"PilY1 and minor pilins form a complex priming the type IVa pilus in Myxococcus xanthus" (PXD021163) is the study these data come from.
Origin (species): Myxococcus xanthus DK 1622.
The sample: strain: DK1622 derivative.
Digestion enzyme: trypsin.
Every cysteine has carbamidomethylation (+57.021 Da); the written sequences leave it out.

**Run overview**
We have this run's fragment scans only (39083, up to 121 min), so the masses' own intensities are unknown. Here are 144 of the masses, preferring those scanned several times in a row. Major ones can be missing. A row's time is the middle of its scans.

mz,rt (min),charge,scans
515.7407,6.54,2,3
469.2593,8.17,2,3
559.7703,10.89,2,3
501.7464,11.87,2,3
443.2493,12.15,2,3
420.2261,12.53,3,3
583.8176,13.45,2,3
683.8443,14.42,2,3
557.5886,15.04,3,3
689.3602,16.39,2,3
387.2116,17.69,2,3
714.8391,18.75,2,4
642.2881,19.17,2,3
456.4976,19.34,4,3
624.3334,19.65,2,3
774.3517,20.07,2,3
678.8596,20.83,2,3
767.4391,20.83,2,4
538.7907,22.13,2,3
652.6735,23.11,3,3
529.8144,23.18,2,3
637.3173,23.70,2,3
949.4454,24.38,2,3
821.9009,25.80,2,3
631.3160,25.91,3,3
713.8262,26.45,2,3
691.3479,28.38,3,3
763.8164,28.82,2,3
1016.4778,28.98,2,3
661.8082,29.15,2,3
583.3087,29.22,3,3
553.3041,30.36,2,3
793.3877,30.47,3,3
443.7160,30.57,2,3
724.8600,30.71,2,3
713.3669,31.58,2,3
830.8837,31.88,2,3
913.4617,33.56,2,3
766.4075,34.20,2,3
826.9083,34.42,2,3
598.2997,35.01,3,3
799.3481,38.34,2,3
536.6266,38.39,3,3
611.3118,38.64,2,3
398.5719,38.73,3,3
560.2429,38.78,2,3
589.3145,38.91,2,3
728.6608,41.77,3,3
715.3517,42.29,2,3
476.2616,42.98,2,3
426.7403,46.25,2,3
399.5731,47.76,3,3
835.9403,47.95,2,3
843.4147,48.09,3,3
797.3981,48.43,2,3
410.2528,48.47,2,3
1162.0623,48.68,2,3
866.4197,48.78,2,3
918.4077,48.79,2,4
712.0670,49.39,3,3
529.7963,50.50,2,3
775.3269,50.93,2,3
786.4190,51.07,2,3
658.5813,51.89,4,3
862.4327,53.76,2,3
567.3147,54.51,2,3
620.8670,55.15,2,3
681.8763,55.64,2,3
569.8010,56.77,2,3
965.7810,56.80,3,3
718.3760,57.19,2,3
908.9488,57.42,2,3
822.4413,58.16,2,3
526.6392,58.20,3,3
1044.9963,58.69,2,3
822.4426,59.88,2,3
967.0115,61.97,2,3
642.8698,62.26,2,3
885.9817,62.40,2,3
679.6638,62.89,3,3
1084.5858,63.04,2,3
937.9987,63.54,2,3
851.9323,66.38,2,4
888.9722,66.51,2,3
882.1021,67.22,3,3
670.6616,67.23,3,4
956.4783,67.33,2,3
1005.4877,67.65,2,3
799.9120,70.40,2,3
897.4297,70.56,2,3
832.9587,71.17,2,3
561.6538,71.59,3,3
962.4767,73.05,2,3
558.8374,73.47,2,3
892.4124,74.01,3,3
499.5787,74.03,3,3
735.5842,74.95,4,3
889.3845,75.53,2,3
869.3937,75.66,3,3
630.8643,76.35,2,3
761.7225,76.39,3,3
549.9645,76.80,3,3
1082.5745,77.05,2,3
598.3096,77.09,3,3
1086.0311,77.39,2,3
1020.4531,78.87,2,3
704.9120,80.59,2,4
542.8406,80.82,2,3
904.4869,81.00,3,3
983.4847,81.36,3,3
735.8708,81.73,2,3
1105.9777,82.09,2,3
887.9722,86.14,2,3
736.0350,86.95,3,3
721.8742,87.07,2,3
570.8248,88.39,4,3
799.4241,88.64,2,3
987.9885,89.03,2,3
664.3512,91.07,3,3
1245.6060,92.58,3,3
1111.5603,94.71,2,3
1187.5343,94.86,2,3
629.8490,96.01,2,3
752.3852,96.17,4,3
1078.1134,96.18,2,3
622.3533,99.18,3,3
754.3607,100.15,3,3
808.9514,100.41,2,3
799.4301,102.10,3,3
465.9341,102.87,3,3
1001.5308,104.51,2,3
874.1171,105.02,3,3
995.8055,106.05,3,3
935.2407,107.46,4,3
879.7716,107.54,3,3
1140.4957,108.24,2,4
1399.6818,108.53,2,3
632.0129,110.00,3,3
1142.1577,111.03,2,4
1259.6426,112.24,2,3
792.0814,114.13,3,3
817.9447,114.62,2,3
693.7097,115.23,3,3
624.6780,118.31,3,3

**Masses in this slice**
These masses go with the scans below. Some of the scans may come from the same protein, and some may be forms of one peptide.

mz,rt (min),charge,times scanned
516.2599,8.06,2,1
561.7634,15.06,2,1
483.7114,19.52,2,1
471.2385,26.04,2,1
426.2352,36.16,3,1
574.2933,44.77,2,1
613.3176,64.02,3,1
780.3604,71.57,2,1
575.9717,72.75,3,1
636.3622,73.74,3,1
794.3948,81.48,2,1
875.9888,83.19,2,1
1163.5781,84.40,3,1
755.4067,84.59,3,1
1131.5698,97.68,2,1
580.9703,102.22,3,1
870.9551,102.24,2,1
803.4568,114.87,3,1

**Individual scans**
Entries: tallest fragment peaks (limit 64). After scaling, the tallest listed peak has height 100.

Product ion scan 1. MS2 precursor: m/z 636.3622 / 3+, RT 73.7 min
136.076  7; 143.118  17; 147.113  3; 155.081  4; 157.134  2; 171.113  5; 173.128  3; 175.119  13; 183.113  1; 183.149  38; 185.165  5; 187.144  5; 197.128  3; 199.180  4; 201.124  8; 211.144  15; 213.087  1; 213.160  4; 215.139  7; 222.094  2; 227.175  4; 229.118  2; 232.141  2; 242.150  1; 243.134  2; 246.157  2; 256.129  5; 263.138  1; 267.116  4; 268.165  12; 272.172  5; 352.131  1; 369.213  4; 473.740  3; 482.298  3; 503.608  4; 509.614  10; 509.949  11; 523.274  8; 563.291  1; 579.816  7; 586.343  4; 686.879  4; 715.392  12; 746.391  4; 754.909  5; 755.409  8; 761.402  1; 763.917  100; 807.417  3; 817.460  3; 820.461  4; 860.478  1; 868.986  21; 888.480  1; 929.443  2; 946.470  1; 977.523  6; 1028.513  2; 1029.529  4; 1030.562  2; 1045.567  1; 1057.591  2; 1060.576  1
Assigned peaks:
* 143.118 = a2+
* 155.081 = int PG
* 171.113 = b2+
* 175.119 = y1+
* 183.149 = int LP-CO
* 185.165 = int LV-CO
* 187.144 = int TL-CO
* 197.128 = int TL-H2O
* 199.180 = int LL-CO
* 211.144 = int LP
* 213.160 = int LV
* 215.139 = int TL
* 227.175 = int LL
* 256.129 = int PGT
* 268.165 = b3+
* 369.213 = int LPGT
* 473.740 = y9++
* 482.298 = int PGTLL
* 523.274 = y10++
* 579.816 = y11++
* 586.343 = y5+
* 686.879 = y13++
* 715.392 = y6+
* 754.909 = y15-H2O++
* 755.409 = y15-NH3++
* 763.917 = y15++
* 820.461 = y16++
* 860.478 = y17-NH3++
* 868.986 = y17++
* 929.443 = y9-NH3+
* 946.470 = y9+
* 1028.513 = y10-NH3+
Candidate: GLPLPGTLLVSGSEAPSRR
Estimated probability: 0.99

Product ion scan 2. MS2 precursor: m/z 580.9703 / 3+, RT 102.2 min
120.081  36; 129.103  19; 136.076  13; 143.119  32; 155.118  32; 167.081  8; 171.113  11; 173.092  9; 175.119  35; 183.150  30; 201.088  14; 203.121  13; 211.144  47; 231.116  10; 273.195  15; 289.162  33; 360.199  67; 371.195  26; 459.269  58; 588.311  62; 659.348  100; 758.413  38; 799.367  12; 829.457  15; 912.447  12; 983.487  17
Assigned peaks:
* 143.119 = int AV-CO
* 171.113 = int AV
* 173.092 = int AE-CO
* 175.119 = y1+
* 201.088 = int AE
* 203.121 = a2+
* 231.116 = b2+
* 289.162 = y3+
* 360.199 = y4+
* 371.195 = y8-NH3++
* 459.269 = y5+
* 588.311 = y6+
* 659.348 = y7+
* 758.413 = y8+
* 799.367 = b8+
* 829.457 = y9+
* 912.447 = b9+
* 983.487 = b10+
Candidate: VMGPDDALLAVAEVAGGR
Estimated probability: 0.99

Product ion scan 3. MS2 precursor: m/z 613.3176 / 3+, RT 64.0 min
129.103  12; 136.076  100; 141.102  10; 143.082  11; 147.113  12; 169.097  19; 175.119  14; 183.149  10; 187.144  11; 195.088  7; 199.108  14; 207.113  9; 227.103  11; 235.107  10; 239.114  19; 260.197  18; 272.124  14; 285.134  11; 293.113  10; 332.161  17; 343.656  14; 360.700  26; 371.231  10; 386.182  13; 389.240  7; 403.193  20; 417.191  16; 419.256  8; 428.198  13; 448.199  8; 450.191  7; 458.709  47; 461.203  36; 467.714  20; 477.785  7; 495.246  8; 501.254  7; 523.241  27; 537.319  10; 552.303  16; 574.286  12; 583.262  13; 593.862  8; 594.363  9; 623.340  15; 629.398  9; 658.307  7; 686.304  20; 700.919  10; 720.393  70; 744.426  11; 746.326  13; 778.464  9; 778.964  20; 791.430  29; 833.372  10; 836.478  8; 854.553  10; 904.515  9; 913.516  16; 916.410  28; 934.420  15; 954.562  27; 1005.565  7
Assigned peaks:
* 129.103 = y1-H2O+
* 136.076 = Y immonium
* 141.102 = int AP-CO
* 147.113 = y1+
* 169.097 = int AP
* 207.113 = int AY-CO
* 235.107 = int AY
* 239.114 = b2+
* 260.197 = y2+
* 285.134 = int HF
* 293.113 = int YE
* 332.161 = int PAY
* 343.656 = b5++
* 360.700 = y6++
* 371.231 = y3-H2O+
* 386.182 = b3+
* 389.240 = y3+
* 417.191 = b6++
* 448.199 = int FHY
* 458.709 = b7-H2O++
* 461.203 = int PAYE
* 467.714 = b7++
* 495.246 = a4+
* 523.241 = b4+
* 552.303 = y4+
* 574.286 = int PAYEL
* 623.340 = y5+
* 658.307 = a5+
* 686.304 = b5+
* 720.393 = y6+
* 791.430 = y7+
* 833.372 = b6+
* 904.515 = y8+
* 916.410 = b7-H2O+
* 934.420 = b7+
* 1005.565 = y9+
Candidate: THFHYFTIAPAYELK
Estimated probability: 0.90

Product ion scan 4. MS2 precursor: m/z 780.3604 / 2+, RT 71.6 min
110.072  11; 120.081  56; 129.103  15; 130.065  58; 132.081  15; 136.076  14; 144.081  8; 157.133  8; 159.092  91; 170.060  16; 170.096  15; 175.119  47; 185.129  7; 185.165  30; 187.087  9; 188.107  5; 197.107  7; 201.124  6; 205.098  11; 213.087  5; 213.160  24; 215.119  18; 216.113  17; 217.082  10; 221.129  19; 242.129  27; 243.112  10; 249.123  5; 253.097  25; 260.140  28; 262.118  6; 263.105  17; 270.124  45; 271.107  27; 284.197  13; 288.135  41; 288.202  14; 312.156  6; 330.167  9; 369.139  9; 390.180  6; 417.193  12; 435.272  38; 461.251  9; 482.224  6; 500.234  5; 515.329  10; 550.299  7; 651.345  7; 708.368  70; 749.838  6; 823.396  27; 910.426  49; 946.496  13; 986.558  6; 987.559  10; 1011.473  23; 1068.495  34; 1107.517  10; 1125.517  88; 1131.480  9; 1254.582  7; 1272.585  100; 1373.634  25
Assigned peaks:
* 120.081 = F immonium
* 159.092 = W immonium
* 175.119 = y1+
* 205.098 = int FG
* 217.082 = int TD
* 221.129 = int TF-CO
* 249.123 = int TF
* 260.140 = a2+
* 262.118 = int FGG
* 270.124 = b2-H2O+
* 288.135 = b2+
* 288.202 = y2+
* 417.193 = b3-H2O+
* 435.272 = y3+
* 550.299 = y4+
* 651.345 = y5+
* 708.368 = y6+
* 823.396 = y7+
* 910.426 = y8+
* 1011.473 = y9+
* 1068.495 = y10+
* 1107.517 = y11-H2O+
* 1125.517 = y11+
* 1254.582 = y12-H2O+
* 1272.585 = y12+
* 1373.634 = y13+
Candidate: WTFGGTSDGTDFIR
Estimated probability: 0.99

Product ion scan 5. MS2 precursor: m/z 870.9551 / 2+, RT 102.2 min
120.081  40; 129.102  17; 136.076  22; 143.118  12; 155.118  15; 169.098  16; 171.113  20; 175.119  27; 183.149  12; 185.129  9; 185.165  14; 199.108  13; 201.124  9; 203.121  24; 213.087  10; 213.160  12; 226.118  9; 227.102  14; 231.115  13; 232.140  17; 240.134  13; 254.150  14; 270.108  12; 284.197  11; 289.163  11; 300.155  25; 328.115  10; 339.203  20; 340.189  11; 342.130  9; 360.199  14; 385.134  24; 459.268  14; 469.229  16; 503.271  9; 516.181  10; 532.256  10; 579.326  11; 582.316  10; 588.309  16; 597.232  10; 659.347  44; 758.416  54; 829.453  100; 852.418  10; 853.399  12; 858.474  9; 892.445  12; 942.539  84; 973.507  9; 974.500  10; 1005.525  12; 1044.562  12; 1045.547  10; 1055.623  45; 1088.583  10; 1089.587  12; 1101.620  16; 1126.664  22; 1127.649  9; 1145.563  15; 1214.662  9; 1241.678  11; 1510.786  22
Same neutral mass as scan 2, at another charge and at about the same time. Shared peaks include scan 2's y1+, y3+, y4+, y5+, y6+, y7+, y8+ and y9+.
Assigned peaks:
* 143.118 = int AV-CO
* 171.113 = int AV
* 175.119 = y1+
* 185.129 = int AL
* 203.121 = a2+
* 213.087 = int PD
* 231.115 = b2+
* 232.140 = y2+
* 270.108 = int GPD
* 284.197 = int LAV
* 289.163 = y3+
* 300.155 = int DAL
* 328.115 = int PDD
* 360.199 = y4+
* 385.134 = int GPDD
* 459.268 = y5+
* 588.309 = y6+
* 597.232 = b6-H2O+
* 659.347 = y7+
* 758.416 = y8+
* 829.453 = y9+
* 942.539 = y10+
* 1055.623 = y11+
* 1126.664 = y12+
* 1241.678 = y13+
* 1510.786 = y16+
Candidate: VMGPDDALLAVAEVAGGR
Estimated probability: 0.99

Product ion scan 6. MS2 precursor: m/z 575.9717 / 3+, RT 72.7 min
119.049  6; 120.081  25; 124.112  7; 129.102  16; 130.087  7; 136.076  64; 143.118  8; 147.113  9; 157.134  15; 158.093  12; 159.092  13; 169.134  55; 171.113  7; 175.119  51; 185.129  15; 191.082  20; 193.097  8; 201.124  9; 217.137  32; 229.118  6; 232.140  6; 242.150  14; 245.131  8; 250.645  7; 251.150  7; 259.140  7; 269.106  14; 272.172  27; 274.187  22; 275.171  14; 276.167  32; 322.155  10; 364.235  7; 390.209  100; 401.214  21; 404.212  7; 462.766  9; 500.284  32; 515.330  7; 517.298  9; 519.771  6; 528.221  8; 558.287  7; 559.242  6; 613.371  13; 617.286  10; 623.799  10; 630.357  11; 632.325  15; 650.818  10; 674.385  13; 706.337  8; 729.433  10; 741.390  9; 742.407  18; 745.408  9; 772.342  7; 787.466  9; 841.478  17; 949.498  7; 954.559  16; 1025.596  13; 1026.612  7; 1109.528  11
Assigned peaks:
* 158.093 = y1-NH3+
* 175.119 = y1+
* 217.137 = a2+
* 245.131 = b2+
* 250.645 = y4++
* 274.187 = y2+
* 500.284 = y4+
* 613.371 = y5+
* 741.390 = y13++
* 742.407 = y6+
* 772.342 = b7+
* 841.478 = y7+
* 954.559 = y8+
* 1025.596 = y9+
Candidate: LMTMSHALVELPEVR
Estimated probability: 0.99

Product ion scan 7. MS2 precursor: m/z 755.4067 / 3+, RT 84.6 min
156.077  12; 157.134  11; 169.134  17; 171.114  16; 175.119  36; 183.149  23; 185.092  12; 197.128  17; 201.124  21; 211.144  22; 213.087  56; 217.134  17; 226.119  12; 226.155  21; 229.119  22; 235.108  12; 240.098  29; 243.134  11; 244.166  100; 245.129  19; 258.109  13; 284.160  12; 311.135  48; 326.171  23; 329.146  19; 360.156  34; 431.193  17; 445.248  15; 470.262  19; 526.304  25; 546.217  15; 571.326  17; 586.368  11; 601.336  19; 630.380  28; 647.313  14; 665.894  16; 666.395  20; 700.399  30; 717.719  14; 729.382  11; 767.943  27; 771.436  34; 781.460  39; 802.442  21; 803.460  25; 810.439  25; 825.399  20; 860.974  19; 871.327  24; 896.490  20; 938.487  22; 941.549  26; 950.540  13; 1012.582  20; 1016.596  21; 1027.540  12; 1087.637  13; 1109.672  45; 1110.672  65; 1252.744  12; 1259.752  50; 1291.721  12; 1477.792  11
Assigned peaks:
* 183.149 = a2+
* 211.144 = b2+
* 226.155 = y2-H2O+
* 244.166 = y2+
* 258.109 = int ADA
* 326.171 = b3+
* 360.156 = int PDF
* 431.193 = int PDFA
* 470.262 = y4+
* 546.217 = int PDFAD
* 630.380 = y11++
* 665.894 = y12++
* 666.395 = y12++ isotope
* 767.943 = y14++
* 803.460 = y15++
* 860.974 = y16++
* 896.490 = y17++
* 950.540 = y8+
* 1027.540 = y19++
* 1259.752 = y11+
Candidate: LPDFADAGFAPLVQRPVPEPK
Estimated probability: 0.99

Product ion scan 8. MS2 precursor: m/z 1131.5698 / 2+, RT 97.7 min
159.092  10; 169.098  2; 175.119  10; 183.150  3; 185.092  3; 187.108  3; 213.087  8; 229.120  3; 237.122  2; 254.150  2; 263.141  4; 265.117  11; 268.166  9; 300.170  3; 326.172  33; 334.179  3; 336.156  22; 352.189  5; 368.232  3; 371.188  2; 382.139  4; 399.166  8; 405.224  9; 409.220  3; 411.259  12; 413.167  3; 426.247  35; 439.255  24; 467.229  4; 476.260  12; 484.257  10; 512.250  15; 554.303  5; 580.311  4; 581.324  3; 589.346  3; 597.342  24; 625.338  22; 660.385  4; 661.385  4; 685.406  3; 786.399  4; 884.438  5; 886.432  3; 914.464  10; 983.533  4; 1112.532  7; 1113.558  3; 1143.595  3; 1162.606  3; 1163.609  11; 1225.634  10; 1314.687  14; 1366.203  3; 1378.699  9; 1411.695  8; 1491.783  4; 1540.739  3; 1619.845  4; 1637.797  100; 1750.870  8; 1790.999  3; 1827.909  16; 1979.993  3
Assigned peaks:
* 159.092 = W immonium
* 175.119 = y1+
* 185.092 = int PD-CO
* 213.087 = int PD
* 229.120 = int DL
* 326.172 = int PDL
* 399.166 = b3+
* 409.220 = y4-NH3+
* 413.167 = int PEAD
* 426.247 = y4+
* 439.255 = int PDLL
* 484.257 = a4+
* 512.250 = b4+
* 554.303 = y5+
* 597.342 = a5+
* 625.338 = b5+
* 884.438 = y8+
* 1225.634 = y11+
* 1378.699 = b12+
* 1411.695 = y13+
* 1540.739 = y14+
* 1637.797 = y15+
* 1750.870 = y16+
Candidate: WPDLLPEADIEVCAVQPPGR
Estimated probability: 0.99

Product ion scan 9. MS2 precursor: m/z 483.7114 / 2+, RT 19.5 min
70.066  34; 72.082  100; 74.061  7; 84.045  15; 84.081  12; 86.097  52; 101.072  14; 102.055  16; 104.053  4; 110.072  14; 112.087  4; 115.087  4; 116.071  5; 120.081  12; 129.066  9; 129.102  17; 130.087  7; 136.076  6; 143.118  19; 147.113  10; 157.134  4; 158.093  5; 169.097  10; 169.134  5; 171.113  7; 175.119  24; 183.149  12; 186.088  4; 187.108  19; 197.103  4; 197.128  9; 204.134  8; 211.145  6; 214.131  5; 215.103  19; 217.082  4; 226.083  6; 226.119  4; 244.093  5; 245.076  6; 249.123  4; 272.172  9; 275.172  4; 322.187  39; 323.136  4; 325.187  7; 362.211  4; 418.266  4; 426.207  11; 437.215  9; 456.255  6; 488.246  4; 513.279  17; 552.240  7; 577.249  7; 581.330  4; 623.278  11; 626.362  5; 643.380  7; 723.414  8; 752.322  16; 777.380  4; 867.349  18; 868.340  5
Assigned peaks:
* 72.082 = V immonium
* 84.045 = E-H2O immonium
* 102.055 = E immonium
* 112.087 = R-NH3 immonium
* 120.081 = F immonium
* 158.093 = y1-NH3+
* 175.119 = y1+
* 187.108 = a2+
* 215.103 = b2+
* 322.187 = y2+
* 437.215 = y3+
* 552.240 = y4+
* 623.278 = y5+
* 752.322 = y6+
* 867.349 = y7+
Candidate: VDEADDFR
Estimated probability: 0.99

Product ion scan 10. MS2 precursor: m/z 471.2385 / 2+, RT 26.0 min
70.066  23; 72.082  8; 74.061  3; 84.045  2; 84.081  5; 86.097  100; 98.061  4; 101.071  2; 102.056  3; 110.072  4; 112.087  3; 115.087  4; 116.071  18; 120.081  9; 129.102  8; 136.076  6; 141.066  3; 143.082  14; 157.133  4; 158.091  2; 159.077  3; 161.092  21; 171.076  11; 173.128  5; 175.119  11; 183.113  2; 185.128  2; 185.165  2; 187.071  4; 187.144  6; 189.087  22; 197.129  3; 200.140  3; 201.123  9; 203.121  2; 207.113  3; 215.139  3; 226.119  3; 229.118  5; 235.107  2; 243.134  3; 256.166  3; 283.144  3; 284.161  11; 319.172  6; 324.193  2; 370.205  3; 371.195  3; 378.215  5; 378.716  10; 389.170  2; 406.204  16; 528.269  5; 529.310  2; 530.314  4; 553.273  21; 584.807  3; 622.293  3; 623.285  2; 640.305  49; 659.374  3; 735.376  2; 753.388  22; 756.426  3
Assigned peaks:
* 74.061 = T immonium
* 86.097 = L/I immonium
* 112.087 = R-NH3 immonium
* 120.081 = F immonium
* 158.091 = y1-NH3+
* 161.092 = a2+
* 171.076 = b2-H2O+
* 173.128 = int LS-CO
* 175.119 = y1+
* 183.113 = int LS-H2O
* 187.144 = int TL-CO
* 189.087 = b2+
* 197.129 = int TL-H2O
* 201.123 = int LS
* 207.113 = int SF-CO
* 215.139 = int TL
* 235.107 = int SF
* 284.161 = b3-H2O+
* 319.172 = y3+
* 371.195 = b4-H2O+
* 406.204 = y4+
* 553.273 = y5+
* 622.293 = y6-H2O+
* 640.305 = y6+
* 735.376 = y7-H2O+
* 753.388 = y7+
Candidate: STLSFSGSR
Estimated probability: 0.99

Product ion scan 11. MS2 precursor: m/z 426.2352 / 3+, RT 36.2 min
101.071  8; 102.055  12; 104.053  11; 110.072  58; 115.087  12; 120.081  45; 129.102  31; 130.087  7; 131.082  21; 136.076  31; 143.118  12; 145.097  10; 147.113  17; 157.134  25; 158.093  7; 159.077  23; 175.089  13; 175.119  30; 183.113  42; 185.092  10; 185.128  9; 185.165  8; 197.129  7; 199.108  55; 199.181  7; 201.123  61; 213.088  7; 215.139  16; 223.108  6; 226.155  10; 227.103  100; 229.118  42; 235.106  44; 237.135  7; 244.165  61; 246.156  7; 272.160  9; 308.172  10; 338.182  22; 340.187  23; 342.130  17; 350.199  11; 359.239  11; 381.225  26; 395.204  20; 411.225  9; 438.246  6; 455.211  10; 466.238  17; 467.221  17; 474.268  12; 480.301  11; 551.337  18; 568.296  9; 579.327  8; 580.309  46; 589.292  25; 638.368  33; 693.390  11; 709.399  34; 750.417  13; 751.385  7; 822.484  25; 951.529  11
Assigned peaks:
* 102.055 = E immonium
* 110.072 = H immonium
* 129.102 = y1-H2O+
* 130.087 = y1-NH3+
* 147.113 = y1+
* 201.123 = a2+
* 226.155 = y2-H2O+
* 229.118 = b2+
* 244.165 = y2+
* 272.160 = int IAS
* 308.172 = int AVH
* 340.187 = int PEI
* 342.130 = int DPE
* 350.199 = y10+++
* 381.225 = y3+
* 395.204 = int SAVH
* 411.225 = int PEIA
* 455.211 = b4+
* 551.337 = y5+
* 568.296 = b5+
* 638.368 = y6+
* 709.399 = y7+
* 822.484 = y8+
* 951.529 = y9+
Candidate: LDPEIASAVHPK
Estimated probability: 0.99

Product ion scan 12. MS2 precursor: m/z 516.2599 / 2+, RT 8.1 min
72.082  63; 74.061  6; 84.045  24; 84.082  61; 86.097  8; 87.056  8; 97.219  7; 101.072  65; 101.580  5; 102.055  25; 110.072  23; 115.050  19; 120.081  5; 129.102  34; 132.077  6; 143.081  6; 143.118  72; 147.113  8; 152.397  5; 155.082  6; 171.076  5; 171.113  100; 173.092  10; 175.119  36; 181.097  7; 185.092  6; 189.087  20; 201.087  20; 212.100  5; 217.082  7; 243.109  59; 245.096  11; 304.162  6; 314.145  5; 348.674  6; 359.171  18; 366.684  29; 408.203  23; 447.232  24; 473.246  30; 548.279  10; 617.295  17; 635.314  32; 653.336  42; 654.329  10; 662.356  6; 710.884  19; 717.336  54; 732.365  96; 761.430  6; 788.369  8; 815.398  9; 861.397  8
Assigned peaks:
* 72.082 = V immonium
* 74.061 = T immonium
* 84.045 = E-H2O immonium
* 87.056 = int GG-CO
* 102.055 = E immonium
* 115.050 = int GG
* 143.118 = a2+
* 171.076 = int ST-H2O
* 171.113 = b2+
* 173.092 = int AE-CO
* 175.119 = y1+
* 185.092 = int PS
* 189.087 = int ST
* 201.087 = int AE
* 366.684 = y8++
* 447.232 = y5+
* 548.279 = y6+
* 617.295 = y7-H2O+
* 635.314 = y7+
* 732.365 = y8+
* 861.397 = y9+
Candidate: VAEPSTGGGTR
Estimated probability: 0.99

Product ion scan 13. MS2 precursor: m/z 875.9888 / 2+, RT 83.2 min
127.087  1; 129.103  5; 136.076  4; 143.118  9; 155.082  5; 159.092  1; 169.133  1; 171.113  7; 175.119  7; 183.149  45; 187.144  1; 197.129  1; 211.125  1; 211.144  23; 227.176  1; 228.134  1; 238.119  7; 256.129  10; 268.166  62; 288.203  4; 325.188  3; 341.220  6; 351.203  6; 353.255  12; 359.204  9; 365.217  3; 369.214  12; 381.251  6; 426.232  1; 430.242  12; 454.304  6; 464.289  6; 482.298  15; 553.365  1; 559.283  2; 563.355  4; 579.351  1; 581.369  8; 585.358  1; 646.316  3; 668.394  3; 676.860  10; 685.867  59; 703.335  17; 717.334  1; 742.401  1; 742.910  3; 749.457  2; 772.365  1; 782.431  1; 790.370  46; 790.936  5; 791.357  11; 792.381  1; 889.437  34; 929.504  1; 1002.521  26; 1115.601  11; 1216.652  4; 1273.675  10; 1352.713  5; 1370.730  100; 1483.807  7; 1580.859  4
Relative to scan 1, this peptide measures about 156.10 Da lighter. Shared peaks include that scan's b2+, b3+ and y1+. Shifted by that mass, divided by the ion's charge: scan 1's y5+ to 430.242 (y4+ here), y6+ to 559.283 (y5+ here), y9+ to 790.370 (y8+ here), y15++ to 685.867 (y14++ here), y17++ to 790.936 (y16++ here).
Assigned peaks:
* 127.087 = int PG-CO
* 143.118 = a2+
* 155.082 = int PG
* 171.113 = b2+
* 175.119 = y1+
* 183.149 = int LP-CO
* 211.144 = int LP
* 227.176 = int LL
* 238.119 = int PGT-H2O
* 256.129 = int PGT
* 268.166 = b3+
* 353.255 = a4+
* 359.204 = y3+
* 365.217 = int PLPG
* 369.214 = int LPGT
* 381.251 = b4+
* 430.242 = y4+
* 482.298 = int PGTLL
* 559.283 = y5+
* 579.351 = int PLPGTL
* 581.369 = int PGTLLV
* 646.316 = y6+
* 676.860 = y14-H2O++
* 685.867 = y14++
* 703.335 = y7+
* 749.457 = b8+
* 772.365 = y8-H2O+
* 790.370 = y8+
* 790.936 = y16++
* 889.437 = y9+
* 1002.521 = y10+
* 1115.601 = y11+
* 1216.652 = y12+
* 1273.675 = y13+
* 1352.713 = y14-H2O+
* 1370.730 = y14+
* 1483.807 = y15+
* 1580.859 = y16+
Candidate: GLPLPGTLLVSGSEAPSR
Estimated probability: 0.99

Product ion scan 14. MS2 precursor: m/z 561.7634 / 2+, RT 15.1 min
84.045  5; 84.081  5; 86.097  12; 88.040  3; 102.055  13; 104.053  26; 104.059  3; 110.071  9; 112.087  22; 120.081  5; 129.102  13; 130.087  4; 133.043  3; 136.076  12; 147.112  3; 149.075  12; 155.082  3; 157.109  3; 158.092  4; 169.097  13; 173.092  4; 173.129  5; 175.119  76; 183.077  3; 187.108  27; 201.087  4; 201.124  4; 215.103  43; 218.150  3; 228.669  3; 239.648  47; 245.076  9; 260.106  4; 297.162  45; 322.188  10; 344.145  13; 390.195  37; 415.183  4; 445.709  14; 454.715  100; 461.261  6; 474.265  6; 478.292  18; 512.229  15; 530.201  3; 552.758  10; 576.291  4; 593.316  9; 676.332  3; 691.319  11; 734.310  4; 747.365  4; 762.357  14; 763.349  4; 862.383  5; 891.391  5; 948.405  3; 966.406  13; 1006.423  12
Against scan 9, the neutral mass is about 156.10 Da heavier. Recurring here: that scan's b2+ and y1+. Moved by the same mass: scan 9's y2+ to 478.292 (y3+ here), y3+ to 593.316 (y4+ here).
Assigned peaks:
* 84.045 = E-H2O immonium
* 88.040 = D immonium
* 102.055 = E immonium
* 112.087 = R-NH3 immonium
* 120.081 = F immonium
* 157.109 = y1-H2O+
* 158.092 = y1-NH3+
* 173.092 = int EA-CO
* 175.119 = y1+
* 183.077 = int EA-H2O
* 187.108 = a2+
* 201.087 = int EA
* 215.103 = b2+
* 245.076 = int DE
* 297.162 = y4++
* 344.145 = b3+
* 390.195 = y6++
* 415.183 = b4+
* 445.709 = y7-H2O++
* 454.715 = y7++
* 461.261 = y3-NH3+
* 478.292 = y3+
* 512.229 = y8++
* 552.758 = p-H2O++
* 576.291 = y4-NH3+
* 593.316 = y4+
* 691.319 = y5-NH3+
* 762.357 = y6-NH3+
* 891.391 = y7-NH3+
* 948.405 = b8+
* 1006.423 = y8-NH3+
Candidate: VDEADDFRR
Estimated probability: 0.99

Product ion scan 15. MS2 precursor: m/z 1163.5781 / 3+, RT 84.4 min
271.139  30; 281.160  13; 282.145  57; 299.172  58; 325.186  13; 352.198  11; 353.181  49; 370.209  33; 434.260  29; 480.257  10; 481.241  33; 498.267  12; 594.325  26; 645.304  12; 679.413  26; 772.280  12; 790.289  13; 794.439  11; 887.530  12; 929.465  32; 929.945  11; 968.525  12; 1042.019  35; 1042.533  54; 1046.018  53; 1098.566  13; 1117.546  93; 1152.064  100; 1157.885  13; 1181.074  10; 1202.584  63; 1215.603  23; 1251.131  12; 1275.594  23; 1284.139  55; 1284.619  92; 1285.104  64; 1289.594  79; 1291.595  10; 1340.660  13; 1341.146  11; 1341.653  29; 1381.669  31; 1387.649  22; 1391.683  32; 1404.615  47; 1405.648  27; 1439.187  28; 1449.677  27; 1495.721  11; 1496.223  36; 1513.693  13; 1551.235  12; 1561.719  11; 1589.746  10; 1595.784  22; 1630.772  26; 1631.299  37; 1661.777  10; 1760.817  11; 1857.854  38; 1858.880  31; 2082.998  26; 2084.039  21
Assigned peaks: none made
Candidate: none found

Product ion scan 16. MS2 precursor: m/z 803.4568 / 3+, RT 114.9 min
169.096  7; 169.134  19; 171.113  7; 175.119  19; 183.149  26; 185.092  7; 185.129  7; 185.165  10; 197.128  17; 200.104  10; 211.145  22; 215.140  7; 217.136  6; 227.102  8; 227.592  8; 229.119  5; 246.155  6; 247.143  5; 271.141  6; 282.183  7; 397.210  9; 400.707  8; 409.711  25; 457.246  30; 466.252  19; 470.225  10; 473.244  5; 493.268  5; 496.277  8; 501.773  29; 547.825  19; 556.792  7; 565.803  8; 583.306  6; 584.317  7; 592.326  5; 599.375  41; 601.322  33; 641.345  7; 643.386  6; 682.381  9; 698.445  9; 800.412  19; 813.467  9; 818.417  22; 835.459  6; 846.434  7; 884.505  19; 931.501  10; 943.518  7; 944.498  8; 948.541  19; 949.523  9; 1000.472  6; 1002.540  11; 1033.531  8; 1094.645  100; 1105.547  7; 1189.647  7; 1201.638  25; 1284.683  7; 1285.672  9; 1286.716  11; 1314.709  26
Assigned peaks:
* 169.134 = int VP-CO
* 183.149 = int LP-CO
* 185.129 = int LA
* 197.128 = int VP
* 200.104 = b4-NH3++
* 211.145 = int LP
* 215.140 = int TL
* 227.102 = int PE
* 271.141 = int AQA
* 282.183 = int ALP
* 397.210 = int PLAD
* 400.707 = b8-H2O++
* 409.711 = b8++
* 457.246 = b9-H2O++
* 466.252 = b9++
* 473.244 = b5+
* 496.277 = int PLADV
* 501.773 = b10++
* 547.825 = y10++
* 556.792 = b11-H2O++
* 565.803 = b11++
* 599.375 = y5+
* 601.322 = b12++
* 698.445 = y6+
* 800.412 = b8-H2O+
* 813.467 = y7+
* 818.417 = b8+
* 884.505 = y8+
* 931.501 = b9+
* 1002.540 = b10+
* 1094.645 = y10+
* 1201.638 = b12+
* 1286.716 = a13+
* 1314.709 = b13+
Candidate: RTASGPFTLAQALPLADVPELLK
Estimated probability: 0.99

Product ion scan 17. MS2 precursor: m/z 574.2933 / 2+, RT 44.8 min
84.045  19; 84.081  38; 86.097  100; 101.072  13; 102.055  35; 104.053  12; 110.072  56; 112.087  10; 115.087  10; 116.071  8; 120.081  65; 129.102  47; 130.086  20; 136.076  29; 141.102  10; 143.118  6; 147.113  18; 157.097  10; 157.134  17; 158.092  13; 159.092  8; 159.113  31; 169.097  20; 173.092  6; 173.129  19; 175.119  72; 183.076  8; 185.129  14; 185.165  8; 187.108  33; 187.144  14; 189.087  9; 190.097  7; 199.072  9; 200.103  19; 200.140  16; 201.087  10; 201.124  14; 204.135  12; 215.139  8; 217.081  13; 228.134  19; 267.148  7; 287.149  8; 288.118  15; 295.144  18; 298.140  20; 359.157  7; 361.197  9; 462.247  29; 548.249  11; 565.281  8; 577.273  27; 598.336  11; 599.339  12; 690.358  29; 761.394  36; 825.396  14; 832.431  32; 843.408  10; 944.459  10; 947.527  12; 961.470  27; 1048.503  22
Assigned peaks:
* 84.045 = E-H2O immonium
* 86.097 = L/I immonium
* 102.055 = E immonium
* 112.087 = R-NH3 immonium
* 157.134 = int AL-CO
* 158.092 = y1-NH3+
* 159.092 = W immonium
* 159.113 = a2+
* 169.097 = b2-H2O+
* 173.092 = int EA-CO
* 175.119 = y1+
* 183.076 = int EA-H2O
* 185.129 = int AL
* 187.108 = b2+
* 189.087 = int SE-CO
* 199.072 = int SE-H2O
* 201.087 = int EA
* 217.081 = int SE
* 288.118 = int SEA
* 298.140 = b3-H2O+
* 359.157 = int SEAA
* 361.197 = y2+
* 462.247 = y3+
* 565.281 = p-H2O++
* 577.273 = y4+
* 690.358 = y5+
* 761.394 = y6+
* 832.431 = y7+
* 961.470 = y8+
* 1048.503 = y9+
Candidate: VSEAALDTWR
Estimated probability: 0.99

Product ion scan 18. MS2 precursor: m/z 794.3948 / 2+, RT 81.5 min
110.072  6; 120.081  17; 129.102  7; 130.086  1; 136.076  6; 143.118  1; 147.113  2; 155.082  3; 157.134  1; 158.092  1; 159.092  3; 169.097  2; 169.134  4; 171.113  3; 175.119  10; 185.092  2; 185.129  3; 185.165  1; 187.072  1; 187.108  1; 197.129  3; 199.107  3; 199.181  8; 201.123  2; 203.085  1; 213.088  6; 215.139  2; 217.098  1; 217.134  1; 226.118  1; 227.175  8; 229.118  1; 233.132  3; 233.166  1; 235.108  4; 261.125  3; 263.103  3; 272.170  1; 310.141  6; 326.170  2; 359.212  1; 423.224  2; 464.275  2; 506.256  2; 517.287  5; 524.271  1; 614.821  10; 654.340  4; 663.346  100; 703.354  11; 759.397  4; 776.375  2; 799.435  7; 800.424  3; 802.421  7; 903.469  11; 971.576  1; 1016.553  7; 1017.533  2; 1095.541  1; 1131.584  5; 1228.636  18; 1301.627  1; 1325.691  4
Assigned peaks:
* 120.081 = F immonium
* 158.092 = y1-NH3+
* 159.092 = W immonium
* 175.119 = y1+
* 185.092 = int DP-CO
* 187.072 = int GE
* 197.129 = int LT-H2O
* 201.123 = int TV
* 213.088 = int DP
* 215.139 = int LT
* 229.118 = int DL
* 235.108 = a2+
* 263.103 = b2+
* 310.141 = int DPP
* 326.170 = int PDL
* 423.224 = int PPDL
* 517.287 = y4+
* 524.271 = int PPDLT
* 614.821 = y11++
* 654.340 = y12-H2O++
* 663.346 = y12++
* 703.354 = y6+
* 802.421 = y7+
* 903.469 = y8+
* 1016.553 = y9+
* 1131.584 = y10+
* 1228.636 = y11+
* 1325.691 = y12+
Candidate: FDPPDLTVGEWGVR
Estimated probability: 0.99

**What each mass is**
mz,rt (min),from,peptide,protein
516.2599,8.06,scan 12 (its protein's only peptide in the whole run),VAEPSTGGGTR,OmpA domain protein (Q1D4J4) (rests on one peptide)
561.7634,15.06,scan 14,VDEADDFRR,Outer membrane protein beta-barrel domain-containing protein (Q1D3C1)
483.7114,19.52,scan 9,VDEADDFR,Outer membrane protein beta-barrel domain-containing protein (Q1D3C1)
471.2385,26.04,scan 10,STLSFSGSR,Stringent starvation protein B (Q1DAN6)
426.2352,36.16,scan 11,LDPEIASAVHPK,Uncharacterized protein (Q1D6R9)
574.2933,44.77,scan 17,VSEAALDTWR,Thioesterase (Q1D4F8)
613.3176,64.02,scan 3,THFHYFTIAPAYELK,Outer membrane protein beta-barrel domain-containing protein (Q1D3C1)
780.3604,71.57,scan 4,WTFGGTSDGTDFIR,Outer membrane protein beta-barrel domain-containing protein (Q1D3C1)
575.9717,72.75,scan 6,LMTMSHALVELPEVR,truB
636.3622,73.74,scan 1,GLPLPGTLLVSGSEAPSRR,Thioesterase (Q1D4F8)
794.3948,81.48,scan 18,FDPPDLTVGEWGVR,Stringent starvation protein B (Q1DAN6)
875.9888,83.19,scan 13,GLPLPGTLLVSGSEAPSR,Thioesterase (Q1D4F8)
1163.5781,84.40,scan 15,unassigned,-
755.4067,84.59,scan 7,LPDFADAGFAPLVQRPVPEPK,Uncharacterized protein (Q1D6R9)
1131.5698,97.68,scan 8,WPDLLPEADIEVCAVQPPGR,Thioesterase (Q1D4F8)
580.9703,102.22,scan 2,VMGPDDALLAVAEVAGGR,truB
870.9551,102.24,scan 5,VMGPDDALLAVAEVAGGR,truB
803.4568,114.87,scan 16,RTASGPFTLAQALPLADVPELLK,truB

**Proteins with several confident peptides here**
- Scans 1, 8, 13 and 17: 4 peptides of Thioesterase (MXAN_4290, Q1D4F8). These scans cover residues 44-63, 117-135 and 211-220 of its 262 residues.
- Scans 2, 5, 6 and 16: 3 peptides of tRNA pseudouridine synthase B (truB, Q1DAM3). These scans cover residues 193-215, 223-237 and 264-281 of its 289 residues.
- Scans 3, 4, 9 and 14: 4 peptides of Outer membrane protein beta-barrel domain-containing protein (MXAN_4686, Q1D3C1). These scans cover residues 73-81, 159-172 and 175-189 of its 275 residues.
- Scans 7 and 11: 2 peptides of Uncharacterized protein (MXAN_3457, Q1D6R9). These scans cover residues 115-126 and 148-168 of its 208 residues.
- Scans 10 and 18: 2 peptides of Stringent starvation protein B (MXAN_2058, Q1DAN6). These scans cover residues 53-75 of its 172 residues.